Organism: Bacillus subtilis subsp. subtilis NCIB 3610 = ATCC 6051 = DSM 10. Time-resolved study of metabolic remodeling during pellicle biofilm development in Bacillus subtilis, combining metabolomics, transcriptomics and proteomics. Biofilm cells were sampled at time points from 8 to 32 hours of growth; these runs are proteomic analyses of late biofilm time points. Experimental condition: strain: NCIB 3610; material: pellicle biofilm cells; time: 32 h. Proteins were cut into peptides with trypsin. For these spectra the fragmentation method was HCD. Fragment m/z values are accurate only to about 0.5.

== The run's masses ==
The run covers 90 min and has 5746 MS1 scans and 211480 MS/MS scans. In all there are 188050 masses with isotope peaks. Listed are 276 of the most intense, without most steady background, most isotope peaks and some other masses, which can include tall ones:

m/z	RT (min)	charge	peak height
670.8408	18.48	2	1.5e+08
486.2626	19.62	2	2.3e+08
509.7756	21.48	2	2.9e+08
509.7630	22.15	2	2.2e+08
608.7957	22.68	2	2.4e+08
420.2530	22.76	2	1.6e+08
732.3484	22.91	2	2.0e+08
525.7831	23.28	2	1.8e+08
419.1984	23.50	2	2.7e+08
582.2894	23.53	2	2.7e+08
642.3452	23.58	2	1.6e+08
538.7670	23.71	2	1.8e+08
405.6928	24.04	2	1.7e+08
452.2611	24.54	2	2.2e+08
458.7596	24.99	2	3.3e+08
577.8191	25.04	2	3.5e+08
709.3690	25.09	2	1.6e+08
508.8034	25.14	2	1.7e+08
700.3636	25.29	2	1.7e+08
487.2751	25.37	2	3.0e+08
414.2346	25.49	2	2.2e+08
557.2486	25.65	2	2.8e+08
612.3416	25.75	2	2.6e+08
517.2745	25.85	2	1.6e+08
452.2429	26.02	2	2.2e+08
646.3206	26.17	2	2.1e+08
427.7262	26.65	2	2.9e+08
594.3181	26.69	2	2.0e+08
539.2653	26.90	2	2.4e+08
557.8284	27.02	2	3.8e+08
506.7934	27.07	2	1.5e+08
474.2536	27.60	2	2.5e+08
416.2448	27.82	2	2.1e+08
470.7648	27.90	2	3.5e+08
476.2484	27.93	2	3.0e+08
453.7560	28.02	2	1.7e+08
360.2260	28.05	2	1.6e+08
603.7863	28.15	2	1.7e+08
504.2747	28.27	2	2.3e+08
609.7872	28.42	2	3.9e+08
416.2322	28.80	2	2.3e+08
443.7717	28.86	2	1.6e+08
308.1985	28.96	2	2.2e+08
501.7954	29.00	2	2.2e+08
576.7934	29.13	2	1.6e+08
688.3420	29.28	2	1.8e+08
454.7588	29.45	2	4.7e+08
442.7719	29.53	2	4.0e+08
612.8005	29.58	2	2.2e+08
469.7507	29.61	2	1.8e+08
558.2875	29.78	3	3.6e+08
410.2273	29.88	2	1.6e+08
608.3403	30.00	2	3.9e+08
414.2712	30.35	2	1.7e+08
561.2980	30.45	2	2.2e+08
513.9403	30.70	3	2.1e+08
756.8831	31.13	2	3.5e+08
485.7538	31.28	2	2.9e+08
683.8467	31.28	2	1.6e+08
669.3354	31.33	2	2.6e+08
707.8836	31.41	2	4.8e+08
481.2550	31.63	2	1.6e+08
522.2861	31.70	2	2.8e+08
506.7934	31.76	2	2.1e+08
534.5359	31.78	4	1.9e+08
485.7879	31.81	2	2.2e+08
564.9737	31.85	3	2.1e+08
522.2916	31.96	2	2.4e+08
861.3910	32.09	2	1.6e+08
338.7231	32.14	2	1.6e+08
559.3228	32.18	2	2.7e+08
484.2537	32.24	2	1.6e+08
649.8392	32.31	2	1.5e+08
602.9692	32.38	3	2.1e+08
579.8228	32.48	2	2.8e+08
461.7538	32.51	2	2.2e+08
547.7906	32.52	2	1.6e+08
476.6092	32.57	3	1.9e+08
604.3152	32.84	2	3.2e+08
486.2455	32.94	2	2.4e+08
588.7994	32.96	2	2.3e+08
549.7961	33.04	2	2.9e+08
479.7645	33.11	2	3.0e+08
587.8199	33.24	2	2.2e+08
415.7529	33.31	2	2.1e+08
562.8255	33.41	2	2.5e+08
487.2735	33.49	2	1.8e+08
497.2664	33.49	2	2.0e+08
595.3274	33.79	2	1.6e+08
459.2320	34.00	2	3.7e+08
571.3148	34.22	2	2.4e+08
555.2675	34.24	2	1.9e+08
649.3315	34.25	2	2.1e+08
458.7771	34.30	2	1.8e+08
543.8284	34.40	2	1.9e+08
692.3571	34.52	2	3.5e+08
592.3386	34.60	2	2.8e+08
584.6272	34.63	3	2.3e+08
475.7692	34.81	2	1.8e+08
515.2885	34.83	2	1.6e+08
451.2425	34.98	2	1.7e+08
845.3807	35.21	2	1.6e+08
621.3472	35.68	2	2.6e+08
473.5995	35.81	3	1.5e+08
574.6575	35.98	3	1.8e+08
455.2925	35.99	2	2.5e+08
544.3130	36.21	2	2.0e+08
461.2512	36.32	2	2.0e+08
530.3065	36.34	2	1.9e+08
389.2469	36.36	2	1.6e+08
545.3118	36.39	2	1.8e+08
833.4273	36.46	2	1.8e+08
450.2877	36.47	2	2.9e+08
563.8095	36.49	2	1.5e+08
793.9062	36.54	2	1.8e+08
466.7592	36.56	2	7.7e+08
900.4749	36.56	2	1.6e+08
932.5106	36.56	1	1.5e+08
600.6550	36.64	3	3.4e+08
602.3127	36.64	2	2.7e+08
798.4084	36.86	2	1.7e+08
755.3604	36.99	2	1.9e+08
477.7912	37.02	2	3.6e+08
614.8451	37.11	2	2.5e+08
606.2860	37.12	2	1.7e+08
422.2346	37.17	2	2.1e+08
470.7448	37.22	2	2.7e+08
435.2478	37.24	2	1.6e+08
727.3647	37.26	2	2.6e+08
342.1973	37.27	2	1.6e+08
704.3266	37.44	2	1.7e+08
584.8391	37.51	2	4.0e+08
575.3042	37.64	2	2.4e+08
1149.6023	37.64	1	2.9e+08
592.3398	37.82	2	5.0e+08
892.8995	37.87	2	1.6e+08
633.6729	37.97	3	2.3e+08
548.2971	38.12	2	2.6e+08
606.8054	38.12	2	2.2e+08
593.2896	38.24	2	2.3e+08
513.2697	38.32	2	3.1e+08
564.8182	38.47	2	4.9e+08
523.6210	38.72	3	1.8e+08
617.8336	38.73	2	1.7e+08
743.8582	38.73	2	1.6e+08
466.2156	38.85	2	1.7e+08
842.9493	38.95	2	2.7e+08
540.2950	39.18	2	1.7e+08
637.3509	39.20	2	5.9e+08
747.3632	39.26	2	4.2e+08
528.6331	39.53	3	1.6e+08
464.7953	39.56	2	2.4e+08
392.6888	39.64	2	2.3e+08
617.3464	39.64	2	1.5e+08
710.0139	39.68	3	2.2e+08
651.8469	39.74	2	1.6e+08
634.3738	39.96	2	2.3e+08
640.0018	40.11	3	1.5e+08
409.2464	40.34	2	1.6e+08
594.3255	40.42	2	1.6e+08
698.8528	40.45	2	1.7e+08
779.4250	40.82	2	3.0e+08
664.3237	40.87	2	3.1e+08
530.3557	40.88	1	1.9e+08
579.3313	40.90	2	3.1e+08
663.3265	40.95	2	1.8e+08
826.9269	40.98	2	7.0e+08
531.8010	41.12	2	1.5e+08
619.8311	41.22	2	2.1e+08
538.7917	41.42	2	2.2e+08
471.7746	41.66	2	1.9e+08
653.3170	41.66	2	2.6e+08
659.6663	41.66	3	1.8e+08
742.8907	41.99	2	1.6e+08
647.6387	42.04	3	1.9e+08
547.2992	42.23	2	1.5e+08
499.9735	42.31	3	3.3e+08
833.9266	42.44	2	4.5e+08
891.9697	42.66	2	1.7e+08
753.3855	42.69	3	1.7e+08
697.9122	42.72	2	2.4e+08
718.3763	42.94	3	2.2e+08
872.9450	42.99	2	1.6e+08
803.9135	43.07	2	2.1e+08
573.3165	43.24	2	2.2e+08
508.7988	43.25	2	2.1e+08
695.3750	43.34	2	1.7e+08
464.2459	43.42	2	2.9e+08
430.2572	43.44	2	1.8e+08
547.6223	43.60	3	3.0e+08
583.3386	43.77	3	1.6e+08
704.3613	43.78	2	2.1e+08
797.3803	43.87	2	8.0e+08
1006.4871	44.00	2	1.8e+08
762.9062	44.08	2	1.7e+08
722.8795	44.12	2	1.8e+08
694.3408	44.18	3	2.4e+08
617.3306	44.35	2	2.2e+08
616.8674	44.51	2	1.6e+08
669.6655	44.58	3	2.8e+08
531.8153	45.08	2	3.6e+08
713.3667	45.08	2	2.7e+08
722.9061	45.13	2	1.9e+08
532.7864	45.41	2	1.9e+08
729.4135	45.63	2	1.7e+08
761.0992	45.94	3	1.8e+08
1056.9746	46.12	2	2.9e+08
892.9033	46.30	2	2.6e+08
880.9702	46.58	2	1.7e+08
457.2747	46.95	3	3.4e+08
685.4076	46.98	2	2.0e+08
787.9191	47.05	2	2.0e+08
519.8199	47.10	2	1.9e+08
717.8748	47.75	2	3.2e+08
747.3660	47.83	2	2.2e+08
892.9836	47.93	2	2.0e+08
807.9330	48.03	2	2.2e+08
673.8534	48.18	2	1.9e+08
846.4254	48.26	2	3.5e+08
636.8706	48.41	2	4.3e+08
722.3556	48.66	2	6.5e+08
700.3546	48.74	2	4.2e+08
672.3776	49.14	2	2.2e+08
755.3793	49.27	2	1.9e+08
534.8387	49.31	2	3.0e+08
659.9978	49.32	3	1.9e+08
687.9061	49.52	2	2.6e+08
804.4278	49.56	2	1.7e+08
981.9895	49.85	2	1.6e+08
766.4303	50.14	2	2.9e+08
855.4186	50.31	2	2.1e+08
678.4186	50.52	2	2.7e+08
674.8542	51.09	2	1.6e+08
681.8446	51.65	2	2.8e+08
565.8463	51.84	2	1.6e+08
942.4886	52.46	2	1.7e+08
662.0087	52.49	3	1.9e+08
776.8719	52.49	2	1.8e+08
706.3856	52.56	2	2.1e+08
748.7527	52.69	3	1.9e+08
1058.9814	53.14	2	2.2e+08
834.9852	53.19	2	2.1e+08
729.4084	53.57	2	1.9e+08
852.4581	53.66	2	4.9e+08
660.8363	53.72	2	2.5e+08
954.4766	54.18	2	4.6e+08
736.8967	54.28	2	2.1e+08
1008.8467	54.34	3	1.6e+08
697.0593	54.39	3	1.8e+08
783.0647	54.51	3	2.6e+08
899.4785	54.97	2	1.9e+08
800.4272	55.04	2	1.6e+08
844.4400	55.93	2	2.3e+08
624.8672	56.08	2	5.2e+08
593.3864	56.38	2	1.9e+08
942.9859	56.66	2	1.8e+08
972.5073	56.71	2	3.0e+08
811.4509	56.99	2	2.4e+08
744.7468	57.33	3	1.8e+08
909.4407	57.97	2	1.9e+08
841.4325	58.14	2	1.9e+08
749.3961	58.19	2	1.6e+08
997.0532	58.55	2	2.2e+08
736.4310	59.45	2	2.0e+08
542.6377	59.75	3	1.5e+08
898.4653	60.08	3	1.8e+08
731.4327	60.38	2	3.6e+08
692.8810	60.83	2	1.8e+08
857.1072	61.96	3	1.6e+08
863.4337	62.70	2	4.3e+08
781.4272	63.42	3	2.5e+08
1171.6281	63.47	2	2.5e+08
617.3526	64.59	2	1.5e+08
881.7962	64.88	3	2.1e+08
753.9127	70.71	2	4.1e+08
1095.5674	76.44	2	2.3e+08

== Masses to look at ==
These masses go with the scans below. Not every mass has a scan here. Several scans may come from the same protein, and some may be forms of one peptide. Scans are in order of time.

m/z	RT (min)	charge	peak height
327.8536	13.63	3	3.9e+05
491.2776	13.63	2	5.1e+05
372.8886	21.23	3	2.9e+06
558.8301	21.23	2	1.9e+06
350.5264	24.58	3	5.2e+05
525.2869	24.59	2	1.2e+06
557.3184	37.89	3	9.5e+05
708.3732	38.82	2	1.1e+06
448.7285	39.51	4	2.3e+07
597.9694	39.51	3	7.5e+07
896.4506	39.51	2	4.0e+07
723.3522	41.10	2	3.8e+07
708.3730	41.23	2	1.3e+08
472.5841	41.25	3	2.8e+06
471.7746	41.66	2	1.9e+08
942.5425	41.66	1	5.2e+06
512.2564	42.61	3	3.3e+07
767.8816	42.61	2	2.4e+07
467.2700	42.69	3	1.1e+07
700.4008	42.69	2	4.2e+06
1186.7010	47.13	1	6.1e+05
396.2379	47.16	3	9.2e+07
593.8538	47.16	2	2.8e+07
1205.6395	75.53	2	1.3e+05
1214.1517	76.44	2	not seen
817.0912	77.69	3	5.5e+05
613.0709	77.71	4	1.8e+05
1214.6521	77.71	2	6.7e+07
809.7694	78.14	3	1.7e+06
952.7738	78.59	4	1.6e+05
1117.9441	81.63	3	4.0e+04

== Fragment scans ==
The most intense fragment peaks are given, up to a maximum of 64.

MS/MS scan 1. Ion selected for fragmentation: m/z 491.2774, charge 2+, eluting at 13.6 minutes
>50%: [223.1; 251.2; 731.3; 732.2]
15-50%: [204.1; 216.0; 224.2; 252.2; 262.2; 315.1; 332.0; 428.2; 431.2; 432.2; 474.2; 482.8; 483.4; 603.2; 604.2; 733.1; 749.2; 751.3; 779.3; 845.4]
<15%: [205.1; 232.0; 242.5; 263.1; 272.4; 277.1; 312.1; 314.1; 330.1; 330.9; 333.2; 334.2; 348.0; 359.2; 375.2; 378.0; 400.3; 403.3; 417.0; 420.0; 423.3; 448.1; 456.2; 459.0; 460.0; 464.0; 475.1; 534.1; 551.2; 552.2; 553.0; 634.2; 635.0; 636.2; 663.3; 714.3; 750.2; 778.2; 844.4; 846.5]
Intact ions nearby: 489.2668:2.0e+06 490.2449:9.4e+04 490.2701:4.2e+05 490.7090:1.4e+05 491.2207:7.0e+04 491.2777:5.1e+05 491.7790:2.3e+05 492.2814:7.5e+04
Candidate: HLKGDVQGK (prob. 99%)
Assigned peaks:
  204.1 y2
  216.0 y4^2
  223.1 a2
  251.2 b2
  314.1 y3-H2O
  332.0 y3
  431.2 y4
  534.1 b5-NH3
  551.2 b5
  603.2 y6
  714.3 y7-NH3
  731.3 y7
  844.4 y8

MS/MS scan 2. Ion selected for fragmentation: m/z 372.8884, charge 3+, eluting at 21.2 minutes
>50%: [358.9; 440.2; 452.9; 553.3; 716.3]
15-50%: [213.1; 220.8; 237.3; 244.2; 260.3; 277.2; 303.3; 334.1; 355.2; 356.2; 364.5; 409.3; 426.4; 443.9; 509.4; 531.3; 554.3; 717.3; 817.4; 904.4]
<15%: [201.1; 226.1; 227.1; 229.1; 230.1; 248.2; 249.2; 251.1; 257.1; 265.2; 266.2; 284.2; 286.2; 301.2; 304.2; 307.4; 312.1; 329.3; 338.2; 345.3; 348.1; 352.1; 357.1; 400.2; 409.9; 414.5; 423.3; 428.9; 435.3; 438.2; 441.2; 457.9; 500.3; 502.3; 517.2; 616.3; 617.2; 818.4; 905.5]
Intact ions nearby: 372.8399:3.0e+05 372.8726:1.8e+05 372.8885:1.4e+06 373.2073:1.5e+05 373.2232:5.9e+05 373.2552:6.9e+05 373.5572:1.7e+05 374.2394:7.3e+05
Candidate: VLSTYLHKR (prob. 99%)
Assigned peaks:
  201.1 b4^2
  213.1 b2
  277.2 y4^2
  286.2 y2-NH3
  303.3 y2
  358.9 y5^2
  409.3 y6^2
  423.3 y3-NH3
  440.2 y3
  441.2 y3 M+1
  452.9 y7^2
  509.4 y8^2
  553.3 y4
  554.3 y4 M+1
  716.3 y5
  717.3 y5 M+1
  817.4 y6
  818.4 y6 M+1
  904.4 y7
  905.5 y7 M+1

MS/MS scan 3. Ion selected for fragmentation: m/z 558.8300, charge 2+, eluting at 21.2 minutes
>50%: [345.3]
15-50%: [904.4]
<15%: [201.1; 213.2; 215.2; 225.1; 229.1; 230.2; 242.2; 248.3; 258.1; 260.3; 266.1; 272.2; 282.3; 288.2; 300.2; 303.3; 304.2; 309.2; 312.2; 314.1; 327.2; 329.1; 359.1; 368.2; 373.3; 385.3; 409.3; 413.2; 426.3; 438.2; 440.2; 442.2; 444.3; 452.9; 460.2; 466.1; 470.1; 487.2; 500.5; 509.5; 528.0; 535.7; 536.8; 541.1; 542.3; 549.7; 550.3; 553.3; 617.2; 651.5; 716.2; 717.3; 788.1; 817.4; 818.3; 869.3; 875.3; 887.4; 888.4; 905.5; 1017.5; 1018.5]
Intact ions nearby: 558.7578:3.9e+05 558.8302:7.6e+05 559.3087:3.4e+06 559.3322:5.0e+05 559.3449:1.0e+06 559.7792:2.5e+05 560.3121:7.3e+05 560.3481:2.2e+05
Same neutral mass as scan 2, at another charge and at about the same time. Recurring here: that scan's b2, y3, y4, y6, y6^2, y7 and y7^2.
Candidate: VLSTYLHKR (prob. 99%)
Assigned peaks:
  213.2 b2
  300.2 b3
  373.3 a4
  409.3 y6^2
  440.2 y3
  452.9 y7^2
  549.7 prec-H2O^2
  553.3 y4
  817.4 y6
  818.3 y6 M+1
  904.4 y7
  905.5 y7 M+1
  1017.5 y8
  1018.5 y8 M+1

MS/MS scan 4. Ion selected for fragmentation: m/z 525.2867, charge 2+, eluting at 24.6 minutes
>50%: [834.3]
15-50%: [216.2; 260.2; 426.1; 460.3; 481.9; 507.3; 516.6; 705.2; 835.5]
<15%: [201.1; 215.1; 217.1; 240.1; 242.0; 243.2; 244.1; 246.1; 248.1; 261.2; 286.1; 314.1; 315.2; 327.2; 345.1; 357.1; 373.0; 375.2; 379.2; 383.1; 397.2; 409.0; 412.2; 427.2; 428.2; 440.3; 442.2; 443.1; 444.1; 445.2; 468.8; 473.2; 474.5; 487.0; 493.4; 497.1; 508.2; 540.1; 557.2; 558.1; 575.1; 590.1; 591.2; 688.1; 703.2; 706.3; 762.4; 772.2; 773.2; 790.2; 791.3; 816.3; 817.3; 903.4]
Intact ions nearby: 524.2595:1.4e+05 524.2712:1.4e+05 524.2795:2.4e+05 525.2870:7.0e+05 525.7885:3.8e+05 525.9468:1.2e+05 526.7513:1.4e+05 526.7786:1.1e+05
Candidate: SKENMSLLK (prob. 99%)
Assigned peaks:
  216.2 b2
  242.0 y2-H2O
  260.2 y2
  327.2 b3-H2O
  345.1 b3
  373.0 y3
  460.3 y4
  481.9 y8^2
  516.6 prec-H2O^2
  590.1 b5
  591.2 y5
  705.2 y6
  706.3 y6 M+1
  772.2 b7-H2O
  790.2 b7
  791.3 b7 M+1
  816.3 y7-H2O
  834.3 y7
  835.5 y7 M+1
  903.4 b8

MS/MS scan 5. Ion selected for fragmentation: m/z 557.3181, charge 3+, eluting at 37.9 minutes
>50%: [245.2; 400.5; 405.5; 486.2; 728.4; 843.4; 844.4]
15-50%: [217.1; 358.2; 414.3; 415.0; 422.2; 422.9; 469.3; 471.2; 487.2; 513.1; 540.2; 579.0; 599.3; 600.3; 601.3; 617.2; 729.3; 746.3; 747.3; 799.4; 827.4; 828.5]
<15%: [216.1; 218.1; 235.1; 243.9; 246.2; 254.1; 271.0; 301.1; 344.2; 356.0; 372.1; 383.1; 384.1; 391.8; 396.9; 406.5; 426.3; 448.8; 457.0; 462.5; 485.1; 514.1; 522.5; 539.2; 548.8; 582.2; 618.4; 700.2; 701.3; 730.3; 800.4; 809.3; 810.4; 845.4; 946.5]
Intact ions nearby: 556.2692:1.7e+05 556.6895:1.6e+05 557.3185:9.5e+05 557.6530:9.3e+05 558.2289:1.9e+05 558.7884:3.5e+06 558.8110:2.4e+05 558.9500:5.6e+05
Candidate: NREISKVPFLPVDR (prob. 99%)
Assigned peaks:
  254.1 b2-NH3
  271.0 b2
  383.1 b3-NH3
  414.3 b7^2
  422.2 y7^2
  486.2 y4
  487.2 y4 M+1
  513.1 b4
  582.2 b5-H2O or y5-NH3
  599.3 y5
  600.3 b5
  601.3 b5 M+1
  728.4 b6
  746.3 y6
  827.4 b7
  843.4 y7

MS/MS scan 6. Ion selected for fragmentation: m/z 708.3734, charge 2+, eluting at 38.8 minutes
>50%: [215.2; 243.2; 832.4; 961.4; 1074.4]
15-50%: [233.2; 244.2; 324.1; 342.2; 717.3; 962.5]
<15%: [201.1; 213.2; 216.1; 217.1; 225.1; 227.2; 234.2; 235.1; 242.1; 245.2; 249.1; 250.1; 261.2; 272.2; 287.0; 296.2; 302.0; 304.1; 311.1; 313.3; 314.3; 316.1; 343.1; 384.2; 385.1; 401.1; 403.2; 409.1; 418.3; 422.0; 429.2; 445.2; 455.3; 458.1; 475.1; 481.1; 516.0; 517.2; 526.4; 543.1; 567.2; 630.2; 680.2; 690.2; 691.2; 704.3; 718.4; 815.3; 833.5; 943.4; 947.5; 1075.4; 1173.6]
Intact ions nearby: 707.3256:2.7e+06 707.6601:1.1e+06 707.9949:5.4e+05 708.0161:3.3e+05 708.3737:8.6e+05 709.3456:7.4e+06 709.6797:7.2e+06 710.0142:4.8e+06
Candidate: ELVIEDSIVNER (prob. 99%)
Assigned peaks:
  215.2 a2
  225.1 b2-H2O
  243.2 b2
  287.0 y2-NH3
  304.1 y2
  314.3 a3
  324.1 b3-H2O
  342.2 b3
  401.1 y3-NH3
  418.3 y3
  455.3 b4
  517.2 y4
  630.2 y5
  717.3 y6
  718.4 y6 M+1
  815.3 y7-NH3
  832.4 y7
  833.5 y7 M+1
  943.4 y8-H2O
  961.4 y8
  962.5 y8 M+1
  1074.4 y9
  1075.4 y9 M+1
  1173.6 y10

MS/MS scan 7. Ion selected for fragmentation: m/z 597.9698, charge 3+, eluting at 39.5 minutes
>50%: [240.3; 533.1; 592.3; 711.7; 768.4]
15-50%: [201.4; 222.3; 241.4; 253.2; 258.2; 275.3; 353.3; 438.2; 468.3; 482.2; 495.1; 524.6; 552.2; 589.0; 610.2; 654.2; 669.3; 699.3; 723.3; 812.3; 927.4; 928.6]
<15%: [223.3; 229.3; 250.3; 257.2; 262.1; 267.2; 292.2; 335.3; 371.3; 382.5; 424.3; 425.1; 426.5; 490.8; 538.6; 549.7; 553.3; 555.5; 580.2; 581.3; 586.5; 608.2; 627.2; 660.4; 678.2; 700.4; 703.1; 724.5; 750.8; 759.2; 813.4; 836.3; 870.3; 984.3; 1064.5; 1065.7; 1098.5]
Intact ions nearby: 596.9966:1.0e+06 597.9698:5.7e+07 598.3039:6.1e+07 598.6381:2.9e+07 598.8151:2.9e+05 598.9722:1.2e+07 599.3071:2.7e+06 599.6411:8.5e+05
Candidate: EKIDIEHDLFNYQK (prob. 99%)
Assigned peaks:
  258.2 b2
  371.3 b3
  424.3 b7-H2O^2
  438.2 y3
  482.2 b8-H2O^2 or b8-NH3^2
  490.8 b8^2
  533.1 y8^2
  552.2 y4
  592.3 prec-H2O^3
  654.2 y10^2
  699.3 y5
  711.7 y11^2
  768.4 y12^2
  812.3 y6
  813.4 y6 M+1
  927.4 y7
  1064.5 y8

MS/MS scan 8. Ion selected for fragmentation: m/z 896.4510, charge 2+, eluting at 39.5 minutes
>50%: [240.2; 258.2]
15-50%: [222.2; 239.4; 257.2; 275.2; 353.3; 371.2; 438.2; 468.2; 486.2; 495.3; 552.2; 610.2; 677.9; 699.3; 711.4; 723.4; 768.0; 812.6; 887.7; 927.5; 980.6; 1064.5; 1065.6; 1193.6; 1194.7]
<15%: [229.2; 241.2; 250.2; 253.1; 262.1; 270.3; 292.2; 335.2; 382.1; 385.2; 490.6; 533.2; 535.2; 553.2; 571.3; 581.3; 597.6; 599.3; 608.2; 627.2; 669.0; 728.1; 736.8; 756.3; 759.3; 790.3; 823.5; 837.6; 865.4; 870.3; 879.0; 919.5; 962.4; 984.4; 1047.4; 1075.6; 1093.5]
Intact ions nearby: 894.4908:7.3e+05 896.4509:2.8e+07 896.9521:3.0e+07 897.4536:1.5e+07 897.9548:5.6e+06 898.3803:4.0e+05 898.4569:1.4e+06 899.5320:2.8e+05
The same neutral mass as scan 7, at another charge and at about the same time. The peaks in common include scan 7's b3, y3, y4, y5, y6, y7, y8 and y12^2.
Candidate: EKIDIEHDLFNYQK (prob. 99%)
Assigned peaks:
  240.2 b2-H2O
  257.2 y2-H2O
  258.2 b2
  275.2 y2
  353.3 b3-H2O
  371.2 b3
  438.2 y3
  468.2 b4-H2O
  486.2 b4
  535.2 y4-NH3
  552.2 y4
  553.2 y4 M+1
  571.3 a5
  581.3 b5-H2O
  599.3 b5
  699.3 y5
  711.4 b6-NH3 or y11^2
  768.0 y12^2
  812.6 y6
  865.4 b7
  887.7 prec-H2O^2
  927.5 y7
  980.6 b8
  1064.5 y8
  1065.6 y8 M+1
  1075.6 b9-H2O
  1093.5 b9
  1193.6 y9
  1194.7 y9 M+1

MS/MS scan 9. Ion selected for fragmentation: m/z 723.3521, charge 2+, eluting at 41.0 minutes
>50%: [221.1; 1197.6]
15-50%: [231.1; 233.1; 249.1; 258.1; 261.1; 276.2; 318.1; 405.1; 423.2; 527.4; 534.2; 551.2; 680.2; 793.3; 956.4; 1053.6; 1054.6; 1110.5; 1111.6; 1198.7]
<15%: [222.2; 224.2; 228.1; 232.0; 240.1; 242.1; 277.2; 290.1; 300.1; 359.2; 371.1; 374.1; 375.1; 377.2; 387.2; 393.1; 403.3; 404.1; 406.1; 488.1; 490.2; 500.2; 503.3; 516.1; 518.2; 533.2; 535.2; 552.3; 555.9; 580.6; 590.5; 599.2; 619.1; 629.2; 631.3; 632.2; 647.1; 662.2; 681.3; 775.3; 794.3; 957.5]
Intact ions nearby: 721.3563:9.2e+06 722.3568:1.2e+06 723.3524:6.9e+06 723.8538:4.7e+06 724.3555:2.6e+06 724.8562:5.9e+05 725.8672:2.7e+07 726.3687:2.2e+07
Candidate: FTSGPYLEQFEK (prob. 99%)
Assigned peaks:
  221.1 a2
  231.1 b2-H2O
  249.1 b2
  258.1 y2-H2O
  276.2 y2
  318.1 b3-H2O
  375.1 b4-H2O
  393.1 b4
  405.1 y3-H2O
  423.2 y3
  490.2 b5
  527.4 y8^2
  533.2 y4-H2O
  534.2 y4-NH3
  535.2 y4-NH3 M+1
  551.2 y4
  552.3 y4 M+1
  555.9 y9^2
  590.5 y10-H2O^2
  599.2 y10^2
  662.2 y5-H2O
  680.2 y5
  681.3 y5 M+1
  775.3 y6-H2O
  793.3 y6
  794.3 y6 M+1
  956.4 y7
  957.5 y7 M+1
  1053.6 y8
  1054.6 y8 M+1
  1110.5 y9
  1111.6 y9 M+1
  1197.6 y10
  1198.7 y10 M+1

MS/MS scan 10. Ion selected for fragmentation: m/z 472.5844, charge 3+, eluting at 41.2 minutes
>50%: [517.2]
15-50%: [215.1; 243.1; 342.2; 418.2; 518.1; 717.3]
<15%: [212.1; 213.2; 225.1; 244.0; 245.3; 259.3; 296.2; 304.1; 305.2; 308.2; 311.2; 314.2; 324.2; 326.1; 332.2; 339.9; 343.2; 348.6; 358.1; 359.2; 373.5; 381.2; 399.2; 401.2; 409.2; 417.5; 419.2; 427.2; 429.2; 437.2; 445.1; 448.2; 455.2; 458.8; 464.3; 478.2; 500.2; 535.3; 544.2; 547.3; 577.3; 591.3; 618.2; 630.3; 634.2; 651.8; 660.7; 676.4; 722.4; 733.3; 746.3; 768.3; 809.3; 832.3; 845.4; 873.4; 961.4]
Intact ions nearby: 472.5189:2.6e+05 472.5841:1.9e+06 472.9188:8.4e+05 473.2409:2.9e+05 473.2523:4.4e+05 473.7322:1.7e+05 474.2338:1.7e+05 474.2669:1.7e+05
The same neutral mass as scan 6, at another charge, but 2 min later. The peaks in common include scan 6's b3, b4, y2, y3, y4, y5, y6 and y8.
Candidate: ELVIEDSIVNER (prob. 99%)
Assigned peaks:
  215.1 a2
  225.1 b2-H2O
  243.1 b2
  304.1 y2
  314.2 a3
  324.2 b3-H2O
  342.2 b3
  401.2 y3-NH3
  418.2 y3
  419.2 y3 M+1
  427.2 a4
  437.2 b4-H2O
  455.2 b4
  517.2 y4
  518.1 y4 M+1
  630.3 y5
  717.3 y6
  961.4 y8

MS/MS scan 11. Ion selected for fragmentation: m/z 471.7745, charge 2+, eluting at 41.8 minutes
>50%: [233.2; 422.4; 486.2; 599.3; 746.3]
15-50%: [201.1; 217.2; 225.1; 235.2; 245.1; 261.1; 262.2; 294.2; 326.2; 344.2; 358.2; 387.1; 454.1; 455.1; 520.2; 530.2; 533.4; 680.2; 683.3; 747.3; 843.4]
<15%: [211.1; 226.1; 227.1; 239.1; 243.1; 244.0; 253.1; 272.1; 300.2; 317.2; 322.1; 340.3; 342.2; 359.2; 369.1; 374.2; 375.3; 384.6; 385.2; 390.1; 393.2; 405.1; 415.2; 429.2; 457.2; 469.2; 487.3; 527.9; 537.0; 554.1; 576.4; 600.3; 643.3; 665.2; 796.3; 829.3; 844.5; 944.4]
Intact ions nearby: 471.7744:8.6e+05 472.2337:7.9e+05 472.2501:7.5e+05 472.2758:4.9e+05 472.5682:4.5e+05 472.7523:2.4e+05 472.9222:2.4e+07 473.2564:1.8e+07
Against scan 5, this peptide measures about 727.40 Da lighter. Shared peaks include scan 5's y4, y5, y6, y7 and y7^2.
Candidate: VPFLPVDR (prob. 99%)
Assigned peaks:
  272.1 y2-H2O
  300.2 y5^2
  326.2 b3-H2O
  344.2 b3
  422.4 y7^2
  429.2 a4
  457.2 b4
  469.2 y4-NH3
  486.2 y4
  487.3 y4 M+1
  599.3 y5
  600.3 y5 M+1
  746.3 y6
  747.3 y6 M+1
  843.4 y7
  844.5 y7 M+1

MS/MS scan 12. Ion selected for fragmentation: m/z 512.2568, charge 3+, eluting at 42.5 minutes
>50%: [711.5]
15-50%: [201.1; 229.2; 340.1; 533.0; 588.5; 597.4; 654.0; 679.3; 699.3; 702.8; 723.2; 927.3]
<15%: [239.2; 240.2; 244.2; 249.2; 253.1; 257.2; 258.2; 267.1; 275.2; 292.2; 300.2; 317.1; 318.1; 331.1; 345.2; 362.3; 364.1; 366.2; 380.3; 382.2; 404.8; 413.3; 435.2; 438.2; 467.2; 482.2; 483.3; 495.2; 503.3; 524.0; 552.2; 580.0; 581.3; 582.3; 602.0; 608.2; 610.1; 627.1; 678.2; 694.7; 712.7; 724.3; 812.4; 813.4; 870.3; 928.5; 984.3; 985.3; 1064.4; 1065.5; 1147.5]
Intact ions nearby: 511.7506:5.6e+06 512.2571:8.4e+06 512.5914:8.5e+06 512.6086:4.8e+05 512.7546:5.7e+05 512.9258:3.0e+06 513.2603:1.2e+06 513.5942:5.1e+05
Compared with scan 8, this peptide measures about 257.14 Da lighter. Shared peaks include scan 8's y2, y3, y4, y5, y6, y7 and y8. Moved by the same mass: scan 8's b4 to 229.2 (b2 here), b7 to 608.2 (b5 here), b8 to 723.2 (b6 here).
Candidate: IDIEHDLFNYQK (prob. 99%)
Assigned peaks:
  201.1 a2
  229.2 b2
  258.2 y2-NH3
  275.2 y2
  362.3 b6^2
  438.2 y3
  533.0 y8^2
  552.2 y4
  588.5 y9-H2O^2
  597.4 y9^2
  608.2 b5
  654.0 y10^2
  694.7 b11^2
  699.3 y5
  711.5 y11^2
  723.2 b6
  724.3 b6 M+1
  812.4 y6
  813.4 y6 M+1
  927.3 y7
  928.5 y7 M+1
  1064.4 y8
  1065.5 y8 M+1

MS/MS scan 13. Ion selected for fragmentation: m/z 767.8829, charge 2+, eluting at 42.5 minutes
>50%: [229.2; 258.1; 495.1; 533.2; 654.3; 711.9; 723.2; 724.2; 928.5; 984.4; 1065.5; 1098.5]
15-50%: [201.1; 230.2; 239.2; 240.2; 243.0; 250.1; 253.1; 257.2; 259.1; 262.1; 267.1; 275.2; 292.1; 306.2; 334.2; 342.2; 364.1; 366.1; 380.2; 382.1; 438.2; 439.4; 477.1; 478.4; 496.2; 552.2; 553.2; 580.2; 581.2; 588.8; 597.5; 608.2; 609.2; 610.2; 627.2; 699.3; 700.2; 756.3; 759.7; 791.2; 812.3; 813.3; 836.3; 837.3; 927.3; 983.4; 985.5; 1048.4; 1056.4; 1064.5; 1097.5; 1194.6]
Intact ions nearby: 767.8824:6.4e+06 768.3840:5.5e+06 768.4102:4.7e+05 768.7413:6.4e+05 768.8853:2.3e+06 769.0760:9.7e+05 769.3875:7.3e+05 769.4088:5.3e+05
The same neutral mass as scan 12, in a different charge state and at about the same time. Shared peaks include that scan's y2, y3, y4, y5, y6, y7, y8 and y9^2.
Candidate: IDIEHDLFNYQK (prob. 99%)
Assigned peaks:
  201.1 a2
  229.2 b2
  257.2 y2-H2O
  275.2 y2
  342.2 b3
  438.2 y3
  552.2 y4
  597.5 y9^2
  608.2 b5
  699.3 y5
  723.2 b6
  759.7 prec-NH3^2
  812.3 y6
  836.3 b7
  927.3 y7
  983.4 b8
  1064.5 y8
  1097.5 b9

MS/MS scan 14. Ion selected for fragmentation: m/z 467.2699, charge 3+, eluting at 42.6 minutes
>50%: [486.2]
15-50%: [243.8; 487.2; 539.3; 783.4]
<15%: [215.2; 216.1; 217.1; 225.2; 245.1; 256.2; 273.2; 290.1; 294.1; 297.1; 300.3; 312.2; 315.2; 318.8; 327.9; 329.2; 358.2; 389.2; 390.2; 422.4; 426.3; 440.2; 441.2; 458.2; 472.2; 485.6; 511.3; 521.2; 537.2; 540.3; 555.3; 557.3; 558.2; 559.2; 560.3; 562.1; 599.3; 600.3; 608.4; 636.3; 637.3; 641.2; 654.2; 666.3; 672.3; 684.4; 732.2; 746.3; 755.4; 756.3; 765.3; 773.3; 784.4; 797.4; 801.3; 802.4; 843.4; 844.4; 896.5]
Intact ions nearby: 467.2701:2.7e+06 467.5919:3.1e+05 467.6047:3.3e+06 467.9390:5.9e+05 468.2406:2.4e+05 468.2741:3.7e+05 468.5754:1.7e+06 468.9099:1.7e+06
Against scan 5, the neutral mass is about 270.14 Da lighter. Shared peaks include that scan's y4, y5, y6, y7 and y7^2. Shifted by that mass: scan 5's b6 to 458.2 (b4 here), b7 to 557.3 (b5 here).
Candidate: EISKVPFLPVDR (prob. 99%)
Assigned peaks:
  215.2 a2
  243.8 y4^2
  290.1 y2
  312.2 b3-H2O
  389.2 y3
  390.2 y3 M+1
  422.4 y7^2
  440.2 b4-H2O
  458.2 b4
  486.2 y4
  487.2 y4 M+1
  539.3 b5-H2O
  557.3 b5
  558.2 b5 M+1
  599.3 y5
  600.3 y5 M+1
  746.3 y6
  783.4 b7-H2O
  784.4 b7-H2O M+1
  801.3 b7
  802.4 b7 M+1
  843.4 y7
  844.4 y7 M+1

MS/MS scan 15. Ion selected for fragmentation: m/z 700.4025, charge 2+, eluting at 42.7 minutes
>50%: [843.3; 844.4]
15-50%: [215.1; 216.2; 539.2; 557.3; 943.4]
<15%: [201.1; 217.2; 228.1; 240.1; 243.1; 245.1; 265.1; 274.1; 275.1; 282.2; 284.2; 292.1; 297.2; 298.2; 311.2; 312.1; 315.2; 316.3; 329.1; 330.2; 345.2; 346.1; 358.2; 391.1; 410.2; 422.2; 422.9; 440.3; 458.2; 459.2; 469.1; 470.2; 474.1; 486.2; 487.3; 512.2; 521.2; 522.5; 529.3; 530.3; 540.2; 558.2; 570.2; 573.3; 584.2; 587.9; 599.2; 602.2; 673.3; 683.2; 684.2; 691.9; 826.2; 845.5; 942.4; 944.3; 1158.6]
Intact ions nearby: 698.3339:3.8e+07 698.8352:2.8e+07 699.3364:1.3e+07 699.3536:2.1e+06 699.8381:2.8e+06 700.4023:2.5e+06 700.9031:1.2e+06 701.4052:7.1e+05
The same neutral mass as scan 14, at another charge and at about the same time. The peaks in common include scan 14's b4, b5, y4, y5, y7 and y7^2.
Candidate: EISKVPFLPVDR (prob. 99%)
Assigned peaks:
  215.1 a2
  243.1 b2
  312.1 b3-H2O
  330.2 b3
  422.2 y7^2
  440.3 b4-H2O
  458.2 b4
  469.1 y4-NH3
  486.2 y4
  529.3 a5
  539.2 b5-H2O
  557.3 b5
  599.2 y5
  843.3 y7
  942.4 y8

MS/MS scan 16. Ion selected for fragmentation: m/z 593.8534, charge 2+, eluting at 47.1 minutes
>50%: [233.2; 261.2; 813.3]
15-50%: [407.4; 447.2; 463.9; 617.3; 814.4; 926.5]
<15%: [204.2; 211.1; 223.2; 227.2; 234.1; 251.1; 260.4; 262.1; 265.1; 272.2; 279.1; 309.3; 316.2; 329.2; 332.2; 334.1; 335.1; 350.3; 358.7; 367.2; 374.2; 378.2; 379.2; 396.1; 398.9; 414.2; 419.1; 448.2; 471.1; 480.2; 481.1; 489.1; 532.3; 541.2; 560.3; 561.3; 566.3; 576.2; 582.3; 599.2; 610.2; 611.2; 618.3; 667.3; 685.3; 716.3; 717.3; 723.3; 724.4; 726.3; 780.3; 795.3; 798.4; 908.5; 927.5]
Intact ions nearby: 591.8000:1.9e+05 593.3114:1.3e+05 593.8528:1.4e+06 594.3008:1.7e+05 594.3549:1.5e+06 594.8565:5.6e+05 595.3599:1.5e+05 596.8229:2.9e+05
Candidate: FILPVHLYGK (prob. 99%)
Assigned peaks:
  204.2 y2
  233.2 a2
  261.2 b2
  309.3 y5^2
  358.7 y6^2
  367.2 y3
  374.2 b3
  407.4 y7^2
  463.9 y8^2
  480.2 y4
  481.1 y4 M+1
  617.3 y5
  618.3 y5 M+1
  716.3 y6
  717.3 y6 M+1
  813.3 y7
  814.4 y7 M+1
  908.5 y8-H2O
  926.5 y8
  927.5 y8 M+1

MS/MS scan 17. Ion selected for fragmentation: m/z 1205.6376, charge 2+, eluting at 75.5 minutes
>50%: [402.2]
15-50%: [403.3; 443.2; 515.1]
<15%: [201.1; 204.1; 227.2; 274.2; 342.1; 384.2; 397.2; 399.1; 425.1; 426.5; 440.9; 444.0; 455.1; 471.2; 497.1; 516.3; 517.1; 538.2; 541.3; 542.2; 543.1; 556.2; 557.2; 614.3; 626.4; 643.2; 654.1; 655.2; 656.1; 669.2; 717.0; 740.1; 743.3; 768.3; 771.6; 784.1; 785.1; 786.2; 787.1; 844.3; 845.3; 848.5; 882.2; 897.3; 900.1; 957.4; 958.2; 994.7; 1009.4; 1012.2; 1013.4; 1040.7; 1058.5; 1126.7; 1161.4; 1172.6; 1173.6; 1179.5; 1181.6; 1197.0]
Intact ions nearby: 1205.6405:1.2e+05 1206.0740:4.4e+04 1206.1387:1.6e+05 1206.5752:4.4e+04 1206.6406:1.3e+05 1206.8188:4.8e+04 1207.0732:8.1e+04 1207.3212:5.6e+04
Candidate: no reliable match

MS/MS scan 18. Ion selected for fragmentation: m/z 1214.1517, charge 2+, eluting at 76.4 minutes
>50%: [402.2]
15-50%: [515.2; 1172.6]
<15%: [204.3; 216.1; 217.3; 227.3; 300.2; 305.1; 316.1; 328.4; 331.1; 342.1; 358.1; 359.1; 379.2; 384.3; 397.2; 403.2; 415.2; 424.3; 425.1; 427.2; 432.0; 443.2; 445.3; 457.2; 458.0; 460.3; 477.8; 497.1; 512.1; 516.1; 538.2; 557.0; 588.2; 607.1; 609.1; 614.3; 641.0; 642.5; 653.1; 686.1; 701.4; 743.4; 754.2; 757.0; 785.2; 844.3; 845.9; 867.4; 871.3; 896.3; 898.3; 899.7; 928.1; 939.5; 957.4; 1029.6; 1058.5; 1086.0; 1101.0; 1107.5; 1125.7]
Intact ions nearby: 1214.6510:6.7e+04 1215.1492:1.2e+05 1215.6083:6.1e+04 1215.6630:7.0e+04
Candidate: LITNDEVEDILNTLTEVLPTGK (prob. 99%)
Assigned peaks:
  227.3 b2
  300.2 a3
  305.1 y3
  402.2 y4
  403.2 y4 M+1
  425.1 b4-NH3
  515.2 y5
  516.1 y5 M+1
  614.3 y6
  743.4 y7
  844.3 y8
  939.5 y9-H2O
  1058.5 y10
  1101.0 y20^2
  1172.6 y11

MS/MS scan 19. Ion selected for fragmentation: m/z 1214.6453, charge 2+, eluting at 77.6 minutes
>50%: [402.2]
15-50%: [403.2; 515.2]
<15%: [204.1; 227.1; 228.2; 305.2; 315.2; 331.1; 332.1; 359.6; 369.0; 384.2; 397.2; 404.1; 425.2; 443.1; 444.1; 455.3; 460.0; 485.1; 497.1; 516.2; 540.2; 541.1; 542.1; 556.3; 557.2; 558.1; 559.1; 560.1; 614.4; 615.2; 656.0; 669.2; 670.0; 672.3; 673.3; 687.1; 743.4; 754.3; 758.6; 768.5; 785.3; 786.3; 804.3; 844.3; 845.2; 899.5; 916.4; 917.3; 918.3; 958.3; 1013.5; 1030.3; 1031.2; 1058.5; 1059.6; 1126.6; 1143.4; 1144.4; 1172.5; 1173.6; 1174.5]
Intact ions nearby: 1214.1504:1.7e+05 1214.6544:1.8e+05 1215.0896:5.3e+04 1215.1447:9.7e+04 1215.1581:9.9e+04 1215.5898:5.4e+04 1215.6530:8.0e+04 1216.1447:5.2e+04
Against scan 18, this peptide measures about 0.99 Da heavier. Recurring here: scan 18's y3, y4, y5, y6, y7, y8, y10 and y11.
Candidate: LITN(deam)DEVEDILNTLTEVLPTGK (prob. 90%)
Assigned peaks:
  204.1 y2
  227.1 b2
  305.2 y3
  384.2 y4-H2O
  402.2 y4
  403.2 y4 M+1
  425.2 b4-H2O
  515.2 y5
  516.2 y5 M+1
  540.2 b5-H2O
  614.4 y6
  615.2 y6 M+1
  669.2 b6-H2O
  743.4 y7
  786.3 b7
  844.3 y8
  1013.5 b9-NH3
  1030.3 b9
  1031.2 b9 M+1
  1058.5 y10
  1126.6 b10-NH3
  1143.4 b10
  1172.5 y11

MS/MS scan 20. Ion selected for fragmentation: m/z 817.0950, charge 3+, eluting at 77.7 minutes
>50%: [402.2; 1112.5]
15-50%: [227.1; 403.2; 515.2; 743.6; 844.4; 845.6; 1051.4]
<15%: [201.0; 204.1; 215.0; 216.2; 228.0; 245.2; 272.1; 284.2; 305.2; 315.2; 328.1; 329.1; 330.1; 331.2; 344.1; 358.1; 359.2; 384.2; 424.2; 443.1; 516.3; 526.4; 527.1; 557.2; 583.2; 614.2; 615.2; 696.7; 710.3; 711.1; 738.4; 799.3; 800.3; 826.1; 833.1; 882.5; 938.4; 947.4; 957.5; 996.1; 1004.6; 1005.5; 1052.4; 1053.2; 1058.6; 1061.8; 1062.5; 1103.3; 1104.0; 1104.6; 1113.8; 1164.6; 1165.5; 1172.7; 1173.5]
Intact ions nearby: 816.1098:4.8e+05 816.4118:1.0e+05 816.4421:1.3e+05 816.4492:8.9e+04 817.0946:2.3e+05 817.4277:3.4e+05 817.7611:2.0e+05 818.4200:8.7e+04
Against scan 18, this peptide measures about 21.97 Da heavier. The peaks in common include that scan's b2, y3, y4, y5, y6, y8, y10 and y11.
Candidate: LITNDEVEDILNTLTEVLPTGK + a sodium ion in place of a proton (+21.982 Da) (site open) (prob. 90%)
Assigned peaks:
  204.1 y2
  227.1 b2
  305.2 y3
  328.1 b3
  402.2 y4
  403.2 y4 M+1
  424.2 b4-H2O
  515.2 y5
  516.3 y5 M+1
  526.4 b9^2
  557.2 b5
  614.2 y6
  833.1 y15^2
  844.4 y8
  845.6 y8 M+1
  882.5 y16^2
  957.5 y9
  1004.6 y18^2
  1051.4 b9
  1052.4 b9 M+1
  1058.6 y10
  1112.5 y20^2
  1164.6 b10
  1172.7 y11

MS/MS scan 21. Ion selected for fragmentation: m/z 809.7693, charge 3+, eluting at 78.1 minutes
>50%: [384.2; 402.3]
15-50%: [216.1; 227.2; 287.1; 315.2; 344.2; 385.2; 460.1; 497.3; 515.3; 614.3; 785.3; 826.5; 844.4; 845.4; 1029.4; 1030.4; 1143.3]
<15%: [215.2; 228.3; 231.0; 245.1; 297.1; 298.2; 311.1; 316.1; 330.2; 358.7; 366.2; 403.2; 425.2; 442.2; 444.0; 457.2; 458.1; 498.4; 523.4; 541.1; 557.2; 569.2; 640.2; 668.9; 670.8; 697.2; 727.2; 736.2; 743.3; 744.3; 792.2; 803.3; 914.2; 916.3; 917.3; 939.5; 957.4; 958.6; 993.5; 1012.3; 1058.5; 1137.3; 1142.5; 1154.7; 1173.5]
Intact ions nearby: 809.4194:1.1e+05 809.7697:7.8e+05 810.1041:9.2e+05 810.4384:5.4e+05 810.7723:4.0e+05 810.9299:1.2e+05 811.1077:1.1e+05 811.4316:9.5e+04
The same neutral mass as scan 18, at another charge, but 2 min later. Shared peaks include that scan's b2, y4, y5, y6, y7, y8 and y10.
Candidate: LITNDEVEDILNTLTEVLPTGK (prob. 99%)
Assigned peaks:
  227.2 b2
  287.1 y3-H2O
  384.2 y4-H2O or b7-H2O^2
  402.3 y4
  403.2 y4 M+1
  425.2 b4-NH3
  442.2 b4
  497.3 y5-H2O
  498.4 y5-H2O M+1
  515.3 y5
  557.2 b5
  614.3 y6
  743.3 y7
  785.3 b7
  844.4 y8
  845.4 y8 M+1
  914.2 b8
  939.5 y9-H2O
  957.4 y9
  958.6 y9 M+1
  993.5 y18^2
  1012.3 b9-NH3
  1029.4 b9
  1030.4 b9 M+1
  1058.5 y10
  1142.5 b10

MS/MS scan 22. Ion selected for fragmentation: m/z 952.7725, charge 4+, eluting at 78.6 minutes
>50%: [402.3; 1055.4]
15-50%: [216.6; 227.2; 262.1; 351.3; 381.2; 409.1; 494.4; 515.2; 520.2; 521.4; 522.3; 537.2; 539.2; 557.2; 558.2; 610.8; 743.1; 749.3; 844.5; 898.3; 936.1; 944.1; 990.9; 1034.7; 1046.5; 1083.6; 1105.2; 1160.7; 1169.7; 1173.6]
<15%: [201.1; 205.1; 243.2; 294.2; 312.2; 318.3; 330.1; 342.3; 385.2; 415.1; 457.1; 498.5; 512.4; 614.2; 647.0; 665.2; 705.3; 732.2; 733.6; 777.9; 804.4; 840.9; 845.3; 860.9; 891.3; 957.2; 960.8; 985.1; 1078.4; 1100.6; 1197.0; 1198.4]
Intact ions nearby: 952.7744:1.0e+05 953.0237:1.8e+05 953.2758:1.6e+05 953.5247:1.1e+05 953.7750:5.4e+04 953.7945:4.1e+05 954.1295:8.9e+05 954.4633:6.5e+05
Relative to scan 18, this peptide measures about 1380.77 Da heavier. The peaks in common include that scan's y4, y5, y6 and y8.
Candidate: EISKVPFLPVDRLITNDEVEDILNTLTEVLPTGK (prob. 90%)
Assigned peaks:
  243.2 b2
  330.1 b3
  385.2 y4-NH3
  402.3 y4
  515.2 y5
  539.2 b5-H2O
  557.2 b5
  614.2 y6
  804.4 b14^2 or b21^3
  844.5 y8
  845.3 y8 M+1
  936.1 y17^2
  1083.6 b19^2

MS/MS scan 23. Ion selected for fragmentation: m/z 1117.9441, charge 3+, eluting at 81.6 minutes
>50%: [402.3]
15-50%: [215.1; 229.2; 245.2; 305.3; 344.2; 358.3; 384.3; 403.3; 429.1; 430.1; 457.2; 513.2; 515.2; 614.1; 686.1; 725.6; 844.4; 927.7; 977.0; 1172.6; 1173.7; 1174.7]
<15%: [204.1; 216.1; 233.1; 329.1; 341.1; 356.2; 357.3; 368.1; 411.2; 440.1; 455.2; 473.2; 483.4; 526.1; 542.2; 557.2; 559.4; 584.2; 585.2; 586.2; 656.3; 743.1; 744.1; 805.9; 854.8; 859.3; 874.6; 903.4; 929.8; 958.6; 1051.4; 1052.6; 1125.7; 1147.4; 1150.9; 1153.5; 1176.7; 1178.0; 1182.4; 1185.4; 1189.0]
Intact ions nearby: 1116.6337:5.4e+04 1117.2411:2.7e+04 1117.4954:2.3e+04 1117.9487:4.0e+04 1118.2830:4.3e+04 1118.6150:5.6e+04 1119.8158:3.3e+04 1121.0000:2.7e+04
Candidate: VPFLPVDRLITNDEVEDILNTLTEVLPTGK selected as M+1 (prob. 90%)
Assigned peaks:
  204.1 y2
  305.3 y3
  344.2 b3
  402.3 y4
  403.3 y4 M+1
  457.2 b4
  515.2 y5
  614.1 y6
  844.4 y8
  854.8 b15^2
  977.0 b17^2
  1147.4 b20^2
  1172.6 y11

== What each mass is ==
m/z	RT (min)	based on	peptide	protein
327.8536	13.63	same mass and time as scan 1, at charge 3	HLKGDVQGK	ntdA
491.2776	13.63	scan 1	HLKGDVQGK	ntdA
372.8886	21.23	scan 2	VLSTYLHKR	ntdA
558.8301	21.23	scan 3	VLSTYLHKR	ntdA
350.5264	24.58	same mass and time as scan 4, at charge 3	SKENMSLLK	ntdA
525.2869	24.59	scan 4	SKENMSLLK	ntdA
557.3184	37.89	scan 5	NREISKVPFLPVDR	ntdA
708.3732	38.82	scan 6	ELVIEDSIVNER	ntdA
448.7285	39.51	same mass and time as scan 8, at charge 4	EKIDIEHDLFNYQK	ntdA
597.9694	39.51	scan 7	EKIDIEHDLFNYQK	ntdA
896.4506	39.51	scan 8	EKIDIEHDLFNYQK	ntdA
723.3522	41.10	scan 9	FTSGPYLEQFEK	ntdA
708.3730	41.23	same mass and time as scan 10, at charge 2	ELVIEDSIVNER	ntdA
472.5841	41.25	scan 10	ELVIEDSIVNER	ntdA
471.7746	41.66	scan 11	VPFLPVDR	ntdA
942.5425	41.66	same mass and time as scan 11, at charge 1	VPFLPVDR	ntdA
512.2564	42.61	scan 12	IDIEHDLFNYQK	ntdA
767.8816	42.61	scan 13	IDIEHDLFNYQK	ntdA
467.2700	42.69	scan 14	EISKVPFLPVDR	ntdA
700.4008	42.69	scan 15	EISKVPFLPVDR	ntdA
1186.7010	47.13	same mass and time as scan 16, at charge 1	FILPVHLYGK	ntdA
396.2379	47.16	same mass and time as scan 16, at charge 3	FILPVHLYGK	ntdA
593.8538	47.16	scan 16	FILPVHLYGK	ntdA
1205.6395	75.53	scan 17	unassigned	-
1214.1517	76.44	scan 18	LITNDEVEDILNTLTEVLPTGK	ntdA
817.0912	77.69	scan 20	LITNDEVEDILNTLTEVLPTGK and a sodium ion in place of a proton (+21.982 Da), position not fixed by the fragments	ntdA
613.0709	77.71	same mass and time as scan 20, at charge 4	LITNDEVEDILNTLTEVLPTGK, carrying a sodium ion in place of a proton (+21.982 Da) at an undetermined site	ntdA
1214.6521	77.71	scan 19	LITN(deam)DEVEDILNTLTEVLPTGK	ntdA
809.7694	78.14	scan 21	LITNDEVEDILNTLTEVLPTGK	ntdA
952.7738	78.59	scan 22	EISKVPFLPVDRLITNDEVEDILNTLTEVLPTGK	ntdA
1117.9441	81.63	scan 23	VPFLPVDRLITNDEVEDILNTLTEVLPTGK selected as M+1	ntdA

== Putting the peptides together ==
- Scans 1, 2, 3, 4, 5, 6, 7, 8, 9, 10, 11, 12, 13, 14, 15, 16, 18, 19, 20, 21, 22 and 23: 14 peptides of 3-oxo-glucose-6-phosphate:glutamate aminotransferase (ntdA, O07566). These scans cover residues 11-40, 47-117 and 192-201 of its 441 residues.